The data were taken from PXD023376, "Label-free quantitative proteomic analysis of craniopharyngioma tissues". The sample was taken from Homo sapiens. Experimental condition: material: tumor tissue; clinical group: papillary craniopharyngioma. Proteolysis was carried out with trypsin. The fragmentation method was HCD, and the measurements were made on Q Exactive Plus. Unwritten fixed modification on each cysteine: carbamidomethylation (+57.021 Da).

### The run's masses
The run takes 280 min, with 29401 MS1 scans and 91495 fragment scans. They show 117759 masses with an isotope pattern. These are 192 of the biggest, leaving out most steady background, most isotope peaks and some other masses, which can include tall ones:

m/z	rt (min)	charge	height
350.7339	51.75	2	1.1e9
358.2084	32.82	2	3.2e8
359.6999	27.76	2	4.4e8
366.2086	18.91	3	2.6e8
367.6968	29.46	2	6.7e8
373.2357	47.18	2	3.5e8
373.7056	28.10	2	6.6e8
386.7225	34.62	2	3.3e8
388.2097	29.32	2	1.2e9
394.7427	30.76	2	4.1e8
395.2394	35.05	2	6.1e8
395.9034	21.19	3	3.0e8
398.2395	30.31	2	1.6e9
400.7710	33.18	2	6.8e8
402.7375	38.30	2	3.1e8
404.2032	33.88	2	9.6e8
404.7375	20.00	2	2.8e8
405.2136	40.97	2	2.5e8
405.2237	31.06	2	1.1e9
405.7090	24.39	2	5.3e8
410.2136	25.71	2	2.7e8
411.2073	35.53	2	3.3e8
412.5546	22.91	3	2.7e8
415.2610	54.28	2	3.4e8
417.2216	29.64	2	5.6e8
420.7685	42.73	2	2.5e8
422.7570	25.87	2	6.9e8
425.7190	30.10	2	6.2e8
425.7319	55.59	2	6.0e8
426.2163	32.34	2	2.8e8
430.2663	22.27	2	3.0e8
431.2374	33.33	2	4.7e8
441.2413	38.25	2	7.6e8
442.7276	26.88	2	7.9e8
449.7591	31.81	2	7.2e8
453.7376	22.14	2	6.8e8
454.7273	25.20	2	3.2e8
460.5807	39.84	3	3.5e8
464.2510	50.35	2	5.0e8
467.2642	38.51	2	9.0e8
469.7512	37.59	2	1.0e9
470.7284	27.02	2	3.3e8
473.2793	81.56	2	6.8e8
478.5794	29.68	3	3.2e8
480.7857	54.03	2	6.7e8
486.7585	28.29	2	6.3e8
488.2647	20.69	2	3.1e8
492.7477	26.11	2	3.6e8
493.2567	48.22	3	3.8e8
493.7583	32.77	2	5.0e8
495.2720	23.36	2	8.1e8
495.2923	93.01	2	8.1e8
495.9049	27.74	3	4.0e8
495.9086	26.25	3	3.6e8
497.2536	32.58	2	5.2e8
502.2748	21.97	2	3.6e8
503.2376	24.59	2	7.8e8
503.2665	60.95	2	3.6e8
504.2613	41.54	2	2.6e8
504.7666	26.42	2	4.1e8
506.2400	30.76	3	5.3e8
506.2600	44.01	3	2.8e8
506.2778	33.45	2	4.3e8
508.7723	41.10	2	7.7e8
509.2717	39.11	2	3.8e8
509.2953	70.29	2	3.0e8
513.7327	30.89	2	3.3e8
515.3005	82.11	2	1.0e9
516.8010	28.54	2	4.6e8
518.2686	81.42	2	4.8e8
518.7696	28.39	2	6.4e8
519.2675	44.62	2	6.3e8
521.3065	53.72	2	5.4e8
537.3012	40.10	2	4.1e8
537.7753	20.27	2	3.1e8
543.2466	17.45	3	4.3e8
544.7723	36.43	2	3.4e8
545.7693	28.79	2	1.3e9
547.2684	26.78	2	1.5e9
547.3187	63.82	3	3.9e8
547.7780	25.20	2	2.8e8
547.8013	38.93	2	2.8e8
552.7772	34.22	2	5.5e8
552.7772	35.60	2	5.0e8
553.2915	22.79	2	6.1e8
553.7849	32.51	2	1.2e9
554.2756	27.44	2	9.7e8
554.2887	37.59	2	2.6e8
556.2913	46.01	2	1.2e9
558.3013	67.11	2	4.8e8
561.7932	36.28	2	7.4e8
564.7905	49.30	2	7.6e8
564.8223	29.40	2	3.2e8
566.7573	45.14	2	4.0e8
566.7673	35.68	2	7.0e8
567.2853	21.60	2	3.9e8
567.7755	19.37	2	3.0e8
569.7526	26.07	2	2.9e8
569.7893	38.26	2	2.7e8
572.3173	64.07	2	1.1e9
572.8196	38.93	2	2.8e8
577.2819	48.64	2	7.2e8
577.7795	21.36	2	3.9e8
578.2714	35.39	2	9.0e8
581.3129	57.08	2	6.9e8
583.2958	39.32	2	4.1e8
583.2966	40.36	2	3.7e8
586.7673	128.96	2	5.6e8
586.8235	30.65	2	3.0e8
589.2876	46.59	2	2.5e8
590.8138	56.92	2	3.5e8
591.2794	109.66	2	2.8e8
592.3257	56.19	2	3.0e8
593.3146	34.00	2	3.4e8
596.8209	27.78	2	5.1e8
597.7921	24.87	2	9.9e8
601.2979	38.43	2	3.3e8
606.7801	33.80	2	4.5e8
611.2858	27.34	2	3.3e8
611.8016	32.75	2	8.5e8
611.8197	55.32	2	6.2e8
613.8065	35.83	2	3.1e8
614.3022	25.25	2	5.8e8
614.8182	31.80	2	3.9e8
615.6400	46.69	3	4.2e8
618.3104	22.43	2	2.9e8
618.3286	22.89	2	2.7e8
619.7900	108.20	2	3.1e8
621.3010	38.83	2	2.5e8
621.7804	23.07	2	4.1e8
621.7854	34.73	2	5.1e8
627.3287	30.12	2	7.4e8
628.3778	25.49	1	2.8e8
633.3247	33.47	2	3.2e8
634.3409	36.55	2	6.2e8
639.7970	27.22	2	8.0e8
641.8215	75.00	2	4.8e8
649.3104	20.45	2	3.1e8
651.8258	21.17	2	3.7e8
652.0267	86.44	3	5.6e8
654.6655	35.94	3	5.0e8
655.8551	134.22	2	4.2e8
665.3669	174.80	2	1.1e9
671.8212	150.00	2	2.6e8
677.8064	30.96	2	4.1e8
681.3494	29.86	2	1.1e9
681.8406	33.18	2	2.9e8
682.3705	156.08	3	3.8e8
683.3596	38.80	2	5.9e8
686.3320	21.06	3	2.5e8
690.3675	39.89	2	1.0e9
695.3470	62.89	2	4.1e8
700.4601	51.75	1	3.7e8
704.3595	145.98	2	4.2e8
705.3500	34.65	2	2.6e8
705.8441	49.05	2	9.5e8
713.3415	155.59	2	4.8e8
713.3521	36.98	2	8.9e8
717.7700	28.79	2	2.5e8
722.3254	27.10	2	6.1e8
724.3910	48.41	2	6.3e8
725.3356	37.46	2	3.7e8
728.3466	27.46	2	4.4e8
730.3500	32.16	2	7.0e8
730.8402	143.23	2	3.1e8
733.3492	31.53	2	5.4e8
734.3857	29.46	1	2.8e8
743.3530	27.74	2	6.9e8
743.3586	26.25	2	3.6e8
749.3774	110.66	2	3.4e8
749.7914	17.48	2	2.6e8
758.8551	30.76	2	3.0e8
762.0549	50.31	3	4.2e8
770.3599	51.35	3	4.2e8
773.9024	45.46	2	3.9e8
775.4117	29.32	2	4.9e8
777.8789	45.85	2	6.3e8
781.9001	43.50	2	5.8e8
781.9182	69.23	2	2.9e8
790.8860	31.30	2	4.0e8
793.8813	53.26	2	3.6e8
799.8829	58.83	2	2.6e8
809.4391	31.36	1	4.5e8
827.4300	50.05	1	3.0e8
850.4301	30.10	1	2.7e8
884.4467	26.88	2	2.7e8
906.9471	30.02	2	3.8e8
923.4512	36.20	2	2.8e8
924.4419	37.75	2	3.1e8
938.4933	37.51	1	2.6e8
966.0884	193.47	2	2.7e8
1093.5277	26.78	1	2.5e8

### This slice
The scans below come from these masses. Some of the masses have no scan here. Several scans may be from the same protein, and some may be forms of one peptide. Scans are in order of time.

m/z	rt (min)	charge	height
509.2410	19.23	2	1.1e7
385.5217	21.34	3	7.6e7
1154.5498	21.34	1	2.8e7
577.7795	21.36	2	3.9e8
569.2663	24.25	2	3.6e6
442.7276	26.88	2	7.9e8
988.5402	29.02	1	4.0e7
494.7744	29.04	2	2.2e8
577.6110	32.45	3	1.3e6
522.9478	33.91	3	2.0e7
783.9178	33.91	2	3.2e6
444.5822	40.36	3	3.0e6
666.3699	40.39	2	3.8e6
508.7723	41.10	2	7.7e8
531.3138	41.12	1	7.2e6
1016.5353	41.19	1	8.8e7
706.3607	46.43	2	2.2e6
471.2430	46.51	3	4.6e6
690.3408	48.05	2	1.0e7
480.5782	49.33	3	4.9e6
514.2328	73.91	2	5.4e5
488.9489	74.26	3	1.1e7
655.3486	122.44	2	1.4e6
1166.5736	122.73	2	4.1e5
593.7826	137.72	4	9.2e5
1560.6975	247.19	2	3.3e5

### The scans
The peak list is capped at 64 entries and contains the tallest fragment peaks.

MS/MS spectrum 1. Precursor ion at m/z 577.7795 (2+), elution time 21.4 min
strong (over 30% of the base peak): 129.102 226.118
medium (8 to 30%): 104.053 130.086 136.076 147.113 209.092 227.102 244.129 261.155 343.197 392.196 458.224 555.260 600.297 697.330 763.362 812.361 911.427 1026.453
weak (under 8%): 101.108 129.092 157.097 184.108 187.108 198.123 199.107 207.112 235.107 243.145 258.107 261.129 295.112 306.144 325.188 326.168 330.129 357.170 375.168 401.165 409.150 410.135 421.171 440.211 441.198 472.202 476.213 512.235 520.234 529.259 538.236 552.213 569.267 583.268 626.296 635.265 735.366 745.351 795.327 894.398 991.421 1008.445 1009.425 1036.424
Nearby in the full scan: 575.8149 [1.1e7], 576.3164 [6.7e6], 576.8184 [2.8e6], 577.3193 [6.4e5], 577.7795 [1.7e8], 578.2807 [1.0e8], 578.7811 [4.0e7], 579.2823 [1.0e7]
ID: KDVDAAYMNK
Match confidence: 0.99
Competing matches: -
Source protein: Keratin, type II cytoskeletal 5 (KRT5, P13647) (or a close relative)
Peak identities:
ion	m/z
y_1	147.113
y_2	261.155
y_3	392.196
y_4	555.260
y_5	626.296
y_6	697.330
y_7	812.361
y_8	911.427
y_9	1026.453
b_2	244.129
b_3	343.197
b_4	458.224
b_5	529.259
b_6	600.297
b_7	763.362
b_8	894.398
b_9	1008.445
y_1-H2O	129.102
y_1-NH3	130.086
y_2-H2O	243.145
y_3-NH3	375.168
y_4-NH3	538.236
y_7-NH3	795.327
y_9-NH3	1009.425
b_2-H2O	226.118
b_2-NH3	227.102
b_3-H2O	325.188
b_3-NH3	326.168
b_4-H2O	440.211
b_4-NH3	441.198
b_5-NH3	512.235
b_6-NH3	583.268
b_7-H2O	745.351
b_9-NH3	991.421
a_1	101.108
a_7	735.366
prec-NH3++	569.267
internal AY-CO	207.112
internal AY	235.107
internal DAA	258.107
internal YM	295.112
internal AAY	306.144
internal DVD	330.129
internal DVDA	401.165
internal YMN	409.150
internal DAAY	421.171
immonium M	104.053
immonium Y	136.076

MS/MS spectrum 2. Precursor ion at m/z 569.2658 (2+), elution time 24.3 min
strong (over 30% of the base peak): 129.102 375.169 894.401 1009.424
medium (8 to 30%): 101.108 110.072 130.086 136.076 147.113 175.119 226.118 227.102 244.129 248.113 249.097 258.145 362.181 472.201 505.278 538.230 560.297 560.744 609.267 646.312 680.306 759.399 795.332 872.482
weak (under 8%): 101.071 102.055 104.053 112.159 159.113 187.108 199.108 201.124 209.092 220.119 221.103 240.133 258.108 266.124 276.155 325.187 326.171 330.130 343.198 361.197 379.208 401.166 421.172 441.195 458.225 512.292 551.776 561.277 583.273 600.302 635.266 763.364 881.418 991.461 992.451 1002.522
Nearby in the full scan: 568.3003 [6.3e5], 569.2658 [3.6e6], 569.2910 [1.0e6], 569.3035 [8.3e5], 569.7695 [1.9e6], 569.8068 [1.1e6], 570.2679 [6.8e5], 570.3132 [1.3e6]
Compared with scan 1, the neutral mass is about 17.03 Da lighter. Recurring here: that scan's b_2, b_3, b_4, b_6, b_7, b_8 and y_1. Moved by the same mass: scan 1's y_3 to 375.169, y_4 to 538.230, y_5 to 609.267, y_6 to 680.306, y_7 to 795.332.
ID: KDVDAAYMN[Ammonia-loss]K
Match confidence: 0.75
Competing matches: something unlisted - 0.25
Source protein: Keratin, type II cytoskeletal 5 (KRT5, P13647) (or a close relative), if the peptide is right
Peak identities:
ion	m/z
y_1	147.113
y_3	375.169
y_4	538.230
y_5	609.267
y_6	680.306
y_7	795.332
y_9	1009.424
b_2	244.129
b_3	343.198
b_4	458.225
b_6	600.302
b_7	763.364
b_8	894.401
y_1-H2O	129.102
y_1-NH3	130.086
b_2-H2O	226.118
b_2-NH3	227.102
b_3-H2O	325.187
b_3-NH3	326.171
b_4-NH3	441.195
b_6-NH3	583.273
a_1	101.108
prec-NH3++	560.744
internal DAA	258.108
internal DVD	330.130
internal DVDA	401.166
internal DAAY	421.172
immonium M	104.053
immonium Y	136.076

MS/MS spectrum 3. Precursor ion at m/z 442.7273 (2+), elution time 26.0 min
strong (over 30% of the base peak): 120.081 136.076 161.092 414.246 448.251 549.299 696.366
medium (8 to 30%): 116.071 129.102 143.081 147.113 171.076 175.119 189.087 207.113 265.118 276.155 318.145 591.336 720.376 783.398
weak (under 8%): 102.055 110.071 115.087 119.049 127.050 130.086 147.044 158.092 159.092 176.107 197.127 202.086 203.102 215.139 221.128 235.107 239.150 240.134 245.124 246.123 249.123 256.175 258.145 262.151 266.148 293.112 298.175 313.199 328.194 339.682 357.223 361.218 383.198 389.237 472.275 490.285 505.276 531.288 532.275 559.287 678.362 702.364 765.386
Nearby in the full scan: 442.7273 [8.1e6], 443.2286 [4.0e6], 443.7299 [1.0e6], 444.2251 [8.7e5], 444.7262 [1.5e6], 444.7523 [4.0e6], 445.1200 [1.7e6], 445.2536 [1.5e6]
ID: TSFTSVSR
Match confidence: 0.99
Competing matches: -
Source protein: Keratin, type II cytoskeletal 5 (KRT5, P13647) (or a close relative)
Peak identities:
ion	m/z
y_1	175.119
y_2	262.151
y_3	361.218
y_4	448.251
y_5	549.299
y_6	696.366
y_7	783.398
b_2	189.087
y_1-NH3	158.092
y_2-NH3	245.124
y_5-H2O	531.288
y_5-NH3	532.275
y_5-H2O++	266.148
y_6-H2O	678.362
y_6-H2O++	339.682
y_7-H2O	765.386
y_7-H2O++	383.198
b_2-H2O	171.076
b_3-H2O	318.145
a_2	161.092
internal SF-CO	207.113
internal FT-CO	221.128
internal SF	235.107
internal FT	249.123
immonium F	120.081

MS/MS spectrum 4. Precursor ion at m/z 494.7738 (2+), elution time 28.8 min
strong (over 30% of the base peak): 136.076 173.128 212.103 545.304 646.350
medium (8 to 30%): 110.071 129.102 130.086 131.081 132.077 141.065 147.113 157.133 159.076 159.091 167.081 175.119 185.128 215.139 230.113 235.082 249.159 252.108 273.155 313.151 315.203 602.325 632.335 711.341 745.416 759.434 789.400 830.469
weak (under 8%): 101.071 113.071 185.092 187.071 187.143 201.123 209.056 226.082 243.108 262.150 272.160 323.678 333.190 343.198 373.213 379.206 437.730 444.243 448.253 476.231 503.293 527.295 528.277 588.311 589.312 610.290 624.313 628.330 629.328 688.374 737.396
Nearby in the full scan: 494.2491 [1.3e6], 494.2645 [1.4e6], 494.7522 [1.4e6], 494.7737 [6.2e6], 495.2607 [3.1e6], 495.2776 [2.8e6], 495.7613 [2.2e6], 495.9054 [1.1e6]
ID: ASAITPSVSR
Match confidence: 0.99
Competing matches: -
Source protein: Keratin, type II cytoskeletal 5 (KRT5, P13647) (or a close relative)
Peak identities:
ion	m/z
y_1	175.119
y_2	262.150
y_4	448.253
y_5	545.304
y_5++	273.155
y_6	646.350
y_6++	323.678
y_7	759.434
y_8	830.469
b_2	159.076
b_3	230.113
b_4	343.198
b_5	444.243
b_7	628.330
y_5-H2O	527.295
y_5-NH3	528.277
y_6-NH3	629.328
b_2-H2O	141.065
b_3-H2O	212.103
a_2	131.081
a_4	315.203
internal AI-CO	157.133
internal PS-H2O	167.081
internal PS	185.092
internal AI	185.128
internal IT-CO	187.143
internal IT	215.139
internal SAI	272.160

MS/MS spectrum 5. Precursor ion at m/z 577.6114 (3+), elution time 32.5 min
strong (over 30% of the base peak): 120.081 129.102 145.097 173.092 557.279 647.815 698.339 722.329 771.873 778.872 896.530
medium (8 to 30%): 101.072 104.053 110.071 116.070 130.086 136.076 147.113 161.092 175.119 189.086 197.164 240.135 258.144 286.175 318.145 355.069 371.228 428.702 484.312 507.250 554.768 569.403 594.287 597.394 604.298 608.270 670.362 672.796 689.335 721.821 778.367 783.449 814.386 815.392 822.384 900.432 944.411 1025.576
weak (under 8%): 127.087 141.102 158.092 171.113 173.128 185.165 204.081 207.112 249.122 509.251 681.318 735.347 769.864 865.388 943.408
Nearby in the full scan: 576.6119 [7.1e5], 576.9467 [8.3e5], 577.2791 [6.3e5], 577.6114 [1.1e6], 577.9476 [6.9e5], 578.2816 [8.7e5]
ID: TSFTSVSRSGGGGGGGFGR
Match confidence: 0.99
Competing matches: -
Source protein: Keratin, type II cytoskeletal 5 (KRT5, P13647) (or a close relative)
Peak identities:
ion	m/z
y_1	175.119
y_10	778.367
y_11	865.388
y_13++	554.768
y_14++	604.298
y_15++	647.815
y_16++	698.339
y_17++	771.873
y_18++	815.392
b_2	189.086
y_1-NH3	158.092
y_16-H2O++	689.335
b_3-H2O	318.145
b_18-H2O++	769.864
a_2	161.092
internal FT	249.122
immonium F	120.081
Further peaks fit a co-eluting peptide: TALVERDDFSSGTSSR [z=3] - b_2 173.092, b_3 286.175, y_5 507.250, y_6 594.287, y_7 681.318, y_9 943.408

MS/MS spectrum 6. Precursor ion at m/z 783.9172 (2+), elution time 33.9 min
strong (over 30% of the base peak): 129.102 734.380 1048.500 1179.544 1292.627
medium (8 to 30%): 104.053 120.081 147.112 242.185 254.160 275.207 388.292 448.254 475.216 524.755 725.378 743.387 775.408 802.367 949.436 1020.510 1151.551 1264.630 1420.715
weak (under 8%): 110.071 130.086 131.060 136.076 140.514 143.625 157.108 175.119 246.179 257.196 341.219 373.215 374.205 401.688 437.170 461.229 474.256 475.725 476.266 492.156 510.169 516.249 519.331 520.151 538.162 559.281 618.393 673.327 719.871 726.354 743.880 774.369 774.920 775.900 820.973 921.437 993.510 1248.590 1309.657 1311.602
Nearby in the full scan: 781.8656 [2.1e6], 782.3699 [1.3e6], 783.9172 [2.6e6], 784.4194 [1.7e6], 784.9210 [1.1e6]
ID: RTTAENEFVMLKK
Match confidence: 0.99
Competing matches: -
Source protein: Keratin, type II cytoskeletal 5 (KRT5, P13647) (or a close relative)
Peak identities:
ion	m/z
y_1	147.112
y_2	275.207
y_3	388.292
y_4	519.331
y_5	618.393
b_5	559.281
b_6	673.327
b_7	802.367
b_7++	401.688
b_8	949.436
b_9	1048.500
b_9++	524.755
b_10	1179.544
b_11	1292.627
b_12	1420.715
y_1-H2O	129.102
y_1-NH3	130.086
y_2-H2O	257.196
a_7	774.369
a_8	921.437
a_9	1020.510
a_10	1151.551
a_11	1264.630
prec-NH3++	775.408
internal LK	242.185
immonium M	104.053
immonium F	120.081

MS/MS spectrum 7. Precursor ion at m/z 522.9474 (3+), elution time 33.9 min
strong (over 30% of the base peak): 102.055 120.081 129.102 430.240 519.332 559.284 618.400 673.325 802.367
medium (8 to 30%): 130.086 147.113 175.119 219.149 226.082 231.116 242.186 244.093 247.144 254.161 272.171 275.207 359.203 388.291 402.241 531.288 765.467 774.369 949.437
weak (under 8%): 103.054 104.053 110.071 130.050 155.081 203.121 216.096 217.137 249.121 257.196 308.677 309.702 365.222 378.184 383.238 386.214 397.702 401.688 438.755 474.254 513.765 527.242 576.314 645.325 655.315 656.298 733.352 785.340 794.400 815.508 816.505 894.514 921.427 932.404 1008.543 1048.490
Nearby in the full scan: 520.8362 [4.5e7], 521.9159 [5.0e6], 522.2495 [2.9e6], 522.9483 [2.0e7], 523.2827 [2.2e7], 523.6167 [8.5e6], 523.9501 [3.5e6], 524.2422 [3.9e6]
The same neutral mass as scan 6, at another charge and at about the same time. Recurring here: that scan's b_7, b_7++, b_8, y_1, y_2, y_3, y_4 and y_5.
ID: RTTAENEFVMLKK
Match confidence: 0.99
Competing matches: -
Source protein: Keratin, type II cytoskeletal 5 (KRT5, P13647) (or a close relative)
Peak identities:
ion	m/z
y_1	147.113
y_2	275.207
y_3	388.291
y_4	519.332
y_5	618.400
y_5++	309.702
y_6	765.467
y_6++	383.238
y_7	894.514
b_3	359.203
b_4	430.240
b_5	559.284
b_6	673.325
b_7	802.367
b_7++	401.688
b_8	949.437
y_1-H2O	129.102
y_1-NH3	130.086
y_2-H2O	257.196
y_7-H2O++	438.755
b_6-H2O	655.315
b_6-NH3	656.298
b_7-NH3	785.340
b_8-NH3	932.404
a_5	531.288
a_7	774.369
internal VM-CO	203.121
internal EN-CO	216.096
internal FV-CO	219.149
internal EN-H2O	226.082
internal VM	231.116
internal LK	242.186
internal EN	244.093
internal FV	247.144
internal FVM	378.184
immonium E	102.055
immonium M	104.053
immonium F	120.081

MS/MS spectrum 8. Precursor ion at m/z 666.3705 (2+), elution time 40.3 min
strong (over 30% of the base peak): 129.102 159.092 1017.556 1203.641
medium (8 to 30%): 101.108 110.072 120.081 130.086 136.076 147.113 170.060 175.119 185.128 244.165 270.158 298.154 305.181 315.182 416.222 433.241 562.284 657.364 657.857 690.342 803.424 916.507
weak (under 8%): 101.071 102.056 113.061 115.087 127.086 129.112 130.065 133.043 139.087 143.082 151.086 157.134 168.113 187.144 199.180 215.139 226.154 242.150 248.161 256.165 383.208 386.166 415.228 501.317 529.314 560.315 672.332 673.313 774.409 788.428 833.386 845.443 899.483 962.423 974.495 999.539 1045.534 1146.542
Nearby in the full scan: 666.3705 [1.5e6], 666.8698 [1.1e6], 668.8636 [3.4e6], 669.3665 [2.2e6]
ID: KWTLLQEQGTK
Match confidence: 0.99
Competing matches: -
Source protein: Keratin, type II cytoskeletal 5 (KRT5, P13647) (or a close relative)
Peak identities:
ion	m/z
y_1	147.113
y_2	248.161
y_3	305.181
y_4	433.241
y_5	562.284
y_6	690.342
y_7	803.424
y_8	916.507
y_9	1017.556
y_10	1203.641
b_2	315.182
b_4	529.314
y_1-H2O	129.102
y_1-NH3	130.086
y_4-H2O	415.228
y_6-H2O	672.332
y_6-NH3	673.313
y_9-H2O	999.539
b_2-NH3	298.154
a_1	101.108
a_4	501.317
prec-H2O++	657.364
prec-NH3++	657.857
internal TL-CO	187.144
internal TL	215.139
internal LQ	242.150
internal QEQ	386.166
immonium Q	101.071
immonium E	102.056
immonium W	159.092

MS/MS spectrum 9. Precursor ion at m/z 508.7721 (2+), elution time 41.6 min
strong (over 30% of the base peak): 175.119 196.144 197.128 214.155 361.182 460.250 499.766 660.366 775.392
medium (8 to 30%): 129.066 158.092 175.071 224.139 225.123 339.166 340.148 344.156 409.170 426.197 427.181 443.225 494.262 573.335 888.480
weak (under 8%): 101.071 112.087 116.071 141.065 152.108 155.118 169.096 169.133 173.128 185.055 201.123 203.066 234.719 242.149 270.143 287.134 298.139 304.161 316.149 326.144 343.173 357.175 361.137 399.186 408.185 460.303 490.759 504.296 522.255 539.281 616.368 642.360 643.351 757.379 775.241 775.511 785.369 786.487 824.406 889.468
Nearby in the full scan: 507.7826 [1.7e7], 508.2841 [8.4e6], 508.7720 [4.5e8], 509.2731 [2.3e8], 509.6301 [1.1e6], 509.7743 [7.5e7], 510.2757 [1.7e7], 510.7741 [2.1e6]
ID: QLDSIVGER
Match confidence: 0.99
Competing matches: -
Source protein: Keratin, type II cytoskeletal 5 (KRT5, P13647) (or a close relative)
Peak identities:
ion	m/z
y_1	175.119
y_2	304.161
y_3	361.182
y_4	460.250
y_5	573.335
y_6	660.366
y_7	775.392
y_8	888.480
b_2	242.149
b_3	357.175
y_1-NH3	158.092
y_2-NH3	287.134
y_3-H2O	343.173
y_3-NH3	344.156
y_4-NH3	443.225
y_6-H2O	642.360
y_7-H2O	757.379
b_2-H2O	224.139
b_2-NH3	225.123
b_3-H2O	339.166
b_3-NH3	340.148
b_4-H2O	426.197
b_4-NH3	427.181
b_5-H2O	539.281
b_8-H2O	824.406
a_1	101.071
a_2	214.155
prec-H2O++	499.766
internal SI-CO	173.128
internal DS-CO	175.071
internal DS-H2O	185.055
internal SI	201.123
internal DS	203.066
internal LDS-H2O	298.139
internal LDS	316.149
immonium R-NH3	112.087

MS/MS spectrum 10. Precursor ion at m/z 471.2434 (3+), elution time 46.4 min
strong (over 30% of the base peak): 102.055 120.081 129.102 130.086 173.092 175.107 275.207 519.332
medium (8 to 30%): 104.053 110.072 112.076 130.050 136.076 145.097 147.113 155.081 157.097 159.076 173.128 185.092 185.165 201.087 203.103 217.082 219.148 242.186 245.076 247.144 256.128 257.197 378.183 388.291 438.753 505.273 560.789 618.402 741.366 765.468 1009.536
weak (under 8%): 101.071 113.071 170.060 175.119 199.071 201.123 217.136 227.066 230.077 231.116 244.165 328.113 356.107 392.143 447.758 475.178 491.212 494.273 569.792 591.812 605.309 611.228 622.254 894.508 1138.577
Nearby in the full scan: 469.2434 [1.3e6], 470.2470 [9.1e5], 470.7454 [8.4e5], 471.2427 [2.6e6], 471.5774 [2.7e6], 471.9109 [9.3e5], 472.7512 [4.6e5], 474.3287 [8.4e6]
Relative to scan 6, the neutral mass is about 155.11 Da lighter. The peaks in common include that scan's y_1, y_2, y_3, y_4 and y_5.
ID: TTAEN[Deamidated]EFVMLKK
Match confidence: 0.99
Competing matches: -
Source protein: Keratin, type II cytoskeletal 5 (KRT5, P13647) (or a close relative)
Peak identities:
ion	m/z
y_1	147.113
y_2	275.207
y_3	388.291
y_4	519.332
y_5	618.402
y_6	765.468
y_7	894.508
y_7++	447.758
y_8	1009.536
y_8++	505.273
y_9	1138.577
y_9++	569.792
y_10++	605.309
b_2	203.103
y_1-H2O	129.102
y_1-NH3	130.086
y_2-H2O	257.197
y_7-H2O++	438.753
y_9-H2O++	560.789
b_2-H2O	185.092
b_3-H2O	256.128
a_2	175.107
internal TA-CO	145.097
internal TA-H2O	155.081
internal TA	173.092
internal AE	201.087
internal EN[Deamidated]-CO	217.082
internal FV-CO	219.148
internal EN[Deamidated]-H2O	227.066
internal VM	231.116
internal LK	242.186
internal EN[Deamidated]	245.076
internal FV	247.144
internal FVM	378.183
internal N[Deamidated]EF	392.143
internal N[Deamidated]EFV	491.212
immonium E	102.055
immonium M	104.053
immonium F	120.081

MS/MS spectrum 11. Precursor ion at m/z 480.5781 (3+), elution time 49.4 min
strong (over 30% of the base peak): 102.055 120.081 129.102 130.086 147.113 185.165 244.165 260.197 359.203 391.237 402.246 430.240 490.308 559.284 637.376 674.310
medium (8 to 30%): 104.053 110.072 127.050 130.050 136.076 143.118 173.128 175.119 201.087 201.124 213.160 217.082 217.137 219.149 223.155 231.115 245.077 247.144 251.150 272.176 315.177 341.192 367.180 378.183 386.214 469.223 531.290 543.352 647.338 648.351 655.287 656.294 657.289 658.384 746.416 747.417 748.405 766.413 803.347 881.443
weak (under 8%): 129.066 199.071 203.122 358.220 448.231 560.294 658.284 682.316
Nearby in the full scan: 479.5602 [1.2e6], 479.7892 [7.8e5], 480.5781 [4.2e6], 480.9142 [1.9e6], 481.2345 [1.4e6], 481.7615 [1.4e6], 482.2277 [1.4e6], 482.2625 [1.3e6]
Against scan 7, this peptide measures about 127.11 Da lighter. Shared peaks include scan 7's b_3, b_4, b_5 and y_1.
ID: RTTAEN[Deamidated]EFVMLK
Match confidence: 0.99
Competing matches: -
Source protein: Keratin, type II cytoskeletal 5 (KRT5, P13647) (or a close relative)
Peak identities:
ion	m/z
y_1	147.113
y_2	260.197
y_3	391.237
y_4	490.308
y_5	637.376
y_6	766.413
y_7	881.443
b_3	359.203
b_4	430.240
b_5	559.284
b_6	674.310
b_7	803.347
y_1-H2O	129.102
y_1-NH3	130.086
y_6-H2O	748.405
b_3-H2O	341.192
b_6-H2O	656.294
b_6-NH3	657.289
a_4	402.246
a_5	531.290
internal AE	201.087
internal VM-CO	203.122
internal EN[Deamidated]-CO	217.082
internal FV-CO	219.149
internal VM	231.115
internal EN[Deamidated]	245.077
internal FV	247.144
internal FVM	378.183
immonium E	102.055
immonium M	104.053
immonium F	120.081

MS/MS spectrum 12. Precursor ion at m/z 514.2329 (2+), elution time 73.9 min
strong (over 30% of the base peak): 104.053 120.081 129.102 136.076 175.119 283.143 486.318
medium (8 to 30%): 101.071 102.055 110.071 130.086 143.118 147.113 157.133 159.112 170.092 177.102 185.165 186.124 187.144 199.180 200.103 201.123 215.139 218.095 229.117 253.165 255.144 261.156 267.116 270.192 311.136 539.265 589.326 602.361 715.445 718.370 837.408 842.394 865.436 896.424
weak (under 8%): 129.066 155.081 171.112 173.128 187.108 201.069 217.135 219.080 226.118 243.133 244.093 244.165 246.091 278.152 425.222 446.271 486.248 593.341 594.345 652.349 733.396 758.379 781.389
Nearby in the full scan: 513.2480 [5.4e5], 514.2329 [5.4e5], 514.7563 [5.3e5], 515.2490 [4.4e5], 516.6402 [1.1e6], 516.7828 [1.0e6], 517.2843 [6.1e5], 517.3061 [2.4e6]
ID: MDEINFMK
Match confidence: 0.98
Competing matches: -
Source protein: Keratin, type II cytoskeletal 5 (KRT5, P13647) (or a close relative)
Peak identities:
ion	m/z
y_1	147.113
y_2	278.152
y_3	425.222
y_4	539.265
y_5	652.349
y_6	781.389
y_7	896.424
y_1-H2O	129.102
y_1-NH3	130.086
a_2	219.080
immonium E	102.055
immonium M	104.053
immonium F	120.081

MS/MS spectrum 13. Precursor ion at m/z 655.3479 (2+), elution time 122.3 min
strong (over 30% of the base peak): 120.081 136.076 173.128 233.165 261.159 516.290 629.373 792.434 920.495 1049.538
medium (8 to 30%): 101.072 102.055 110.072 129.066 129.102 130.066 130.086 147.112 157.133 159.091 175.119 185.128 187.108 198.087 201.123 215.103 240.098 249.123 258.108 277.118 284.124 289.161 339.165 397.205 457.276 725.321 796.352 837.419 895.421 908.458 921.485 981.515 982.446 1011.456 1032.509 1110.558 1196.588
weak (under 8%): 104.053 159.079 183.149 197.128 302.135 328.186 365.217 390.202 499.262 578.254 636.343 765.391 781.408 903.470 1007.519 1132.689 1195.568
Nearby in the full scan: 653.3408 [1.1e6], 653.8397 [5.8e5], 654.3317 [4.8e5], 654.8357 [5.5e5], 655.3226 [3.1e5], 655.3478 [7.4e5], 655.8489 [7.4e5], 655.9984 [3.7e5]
ID: LFEQYINNLR
Match confidence: 0.99
Competing matches: -
Source protein: Keratin, type II cytoskeletal 5 (KRT5, P13647) (or a close relative)
Peak identities:
ion	m/z
y_1	175.119
y_4	516.290
y_5	629.373
y_6	792.434
y_7	920.495
y_8	1049.538
b_2	261.159
b_3	390.202
b_7	908.458
y_4-NH3	499.262
y_7-NH3	903.470
y_8-NH3	1032.509
a_2	233.165
internal EQ-H2O	240.098
internal FE-CO	249.123
internal EQ	258.108
internal FE	277.118
immonium Q	101.072
immonium E	102.055
immonium F	120.081
immonium Y	136.076

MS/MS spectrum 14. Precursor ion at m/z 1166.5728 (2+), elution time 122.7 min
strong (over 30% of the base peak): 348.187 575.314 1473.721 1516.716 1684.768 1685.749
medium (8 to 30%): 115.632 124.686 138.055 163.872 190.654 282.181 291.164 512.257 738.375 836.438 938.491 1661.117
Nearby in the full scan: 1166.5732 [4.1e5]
ID: VSLAGACGVGGYGSRSLYNLGGSK selected as M+2
Match confidence: 0.85
Competing matches: something unlisted - 0.15
Source protein: Keratin, type II cytoskeletal 5 (KRT5, P13647) (or a close relative)
Peak identities:
ion	m/z
y_3	291.164
y_4	348.187
y_6	575.314
y_7	738.375
y_9	938.491
b_3-H2O	282.181

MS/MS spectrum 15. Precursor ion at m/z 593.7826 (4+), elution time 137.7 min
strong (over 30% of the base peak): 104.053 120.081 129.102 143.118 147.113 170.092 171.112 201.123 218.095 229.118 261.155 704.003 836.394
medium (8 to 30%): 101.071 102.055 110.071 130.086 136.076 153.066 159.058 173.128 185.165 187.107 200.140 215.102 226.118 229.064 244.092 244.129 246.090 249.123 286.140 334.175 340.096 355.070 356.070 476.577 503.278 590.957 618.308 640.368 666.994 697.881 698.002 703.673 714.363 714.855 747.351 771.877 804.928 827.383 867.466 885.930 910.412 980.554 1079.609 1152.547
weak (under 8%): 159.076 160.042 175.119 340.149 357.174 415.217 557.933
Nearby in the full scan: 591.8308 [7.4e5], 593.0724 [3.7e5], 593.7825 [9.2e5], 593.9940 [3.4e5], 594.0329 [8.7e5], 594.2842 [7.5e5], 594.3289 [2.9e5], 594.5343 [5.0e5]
ID: NMQDLVEDFKNKYEDEINK
Match confidence: 0.99
Competing matches: -
Source protein: Keratin, type II cytoskeletal 5 (KRT5, P13647) (or a close relative)
Peak identities:
ion	m/z
y_1	147.113
y_2	261.155
y_4	503.278
y_5	618.308
y_6	747.351
y_7	910.412
y_9	1152.547
y_11++	714.363
y_11+++	476.577
y_12++	771.877
y_13++	836.394
y_13+++	557.933
y_14++	885.930
y_14+++	590.957
y_16+++	666.994
b_2	246.090
y_1-H2O	129.102
y_1-NH3	130.086
y_2-NH3	244.129
y_13-H2O++	827.383
b_2-NH3	229.064
a_2	218.095
internal QDL	357.174
immonium Q	101.071
immonium E	102.055
immonium M	104.053
immonium F	120.081
immonium Y	136.076

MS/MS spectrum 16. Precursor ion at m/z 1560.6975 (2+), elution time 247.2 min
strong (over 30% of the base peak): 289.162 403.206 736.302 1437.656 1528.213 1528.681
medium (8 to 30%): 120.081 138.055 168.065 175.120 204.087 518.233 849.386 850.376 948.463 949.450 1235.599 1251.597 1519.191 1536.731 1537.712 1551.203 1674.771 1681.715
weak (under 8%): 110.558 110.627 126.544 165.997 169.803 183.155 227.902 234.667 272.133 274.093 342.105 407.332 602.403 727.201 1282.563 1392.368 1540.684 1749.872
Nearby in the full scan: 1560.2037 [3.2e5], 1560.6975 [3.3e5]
ID: MFFDAELSQM[Oxidation]QTHVSDTSVVLSMDNNR selected as M+2
Match confidence: 0.45
Competing matches: M[Oxidation]FFDAELSQMQTHVSDTSVVLSMDNNR selected as M+2 - 0.40; something unlisted - 0.15
Source protein: Keratin, type II cytoskeletal 5 (KRT5, P13647) (or a close relative)
Peak identities (top candidate):
ion	m/z
y_1	175.120
y_2	289.162
y_3	403.206
y_4	518.233
y_6	736.302
y_7	849.386
y_8	948.463
y_11	1235.599
y_13	1437.656
y_14	1536.731
b_14	1681.715
y_2-NH3	272.133
prec-NH3++	1551.203
immonium F	120.081

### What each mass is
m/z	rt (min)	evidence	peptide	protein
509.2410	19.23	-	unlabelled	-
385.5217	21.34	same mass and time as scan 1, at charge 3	KDVDAAYMNK	KRT5 (or a close relative)
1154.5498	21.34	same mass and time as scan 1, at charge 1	KDVDAAYMNK	KRT5 (or a close relative)
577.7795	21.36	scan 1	KDVDAAYMNK	KRT5 (or a close relative)
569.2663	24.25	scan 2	KDVDAAYMN[Ammonia-loss]K (uncertain)	KRT5 (or a close relative), if the peptide is right
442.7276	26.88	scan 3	TSFTSVSR	KRT5 (or a close relative)
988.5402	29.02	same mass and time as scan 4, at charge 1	ASAITPSVSR	KRT5 (or a close relative)
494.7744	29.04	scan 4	ASAITPSVSR	KRT5 (or a close relative)
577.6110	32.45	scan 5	TSFTSVSRSGGGGGGGFGR	KRT5 (or a close relative)
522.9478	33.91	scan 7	RTTAENEFVMLKK	KRT5 (or a close relative)
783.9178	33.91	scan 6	RTTAENEFVMLKK	KRT5 (or a close relative)
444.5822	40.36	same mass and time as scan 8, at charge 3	KWTLLQEQGTK	KRT5 (or a close relative)
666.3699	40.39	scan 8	KWTLLQEQGTK	KRT5 (or a close relative)
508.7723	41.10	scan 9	QLDSIVGER	KRT5 (or a close relative)
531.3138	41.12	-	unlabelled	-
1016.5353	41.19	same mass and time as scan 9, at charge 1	QLDSIVGER	KRT5 (or a close relative)
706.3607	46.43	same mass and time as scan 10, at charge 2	TTAEN[Deamidated]EFVMLKK	KRT5 (or a close relative)
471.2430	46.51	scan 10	TTAEN[Deamidated]EFVMLKK	KRT5 (or a close relative)
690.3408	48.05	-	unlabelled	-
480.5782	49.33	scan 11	RTTAEN[Deamidated]EFVMLK	KRT5 (or a close relative)
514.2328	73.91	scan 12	MDEINFMK	KRT5 (or a close relative)
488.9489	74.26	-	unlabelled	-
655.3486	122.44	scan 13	LFEQYINNLR	KRT5 (or a close relative)
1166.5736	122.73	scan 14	VSLAGACGVGGYGSRSLYNLGGSK selected as M+2	KRT5 (or a close relative)
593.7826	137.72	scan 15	NMQDLVEDFKNKYEDEINK	KRT5 (or a close relative)
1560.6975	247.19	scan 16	MFFDAELSQM[Oxidation]QTHVSDTSVVLSMDNNR selected as M+2 (site uncertain)	KRT5 (or a close relative)

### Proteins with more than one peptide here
- Scans 1, 3, 4, 5, 6, 7, 8, 9, 10, 11, 12, 13, 14, 15 and 16: 14 peptides of Keratin, type II cytoskeletal 5 (KRT5, P13647). These scans cover residues 20-72, 199-209, 218-227, 229-237, 246-286 and 297-331 of its 590 residues. 4 of the peptides could also come from a close relative. Scan 2 may belong here too.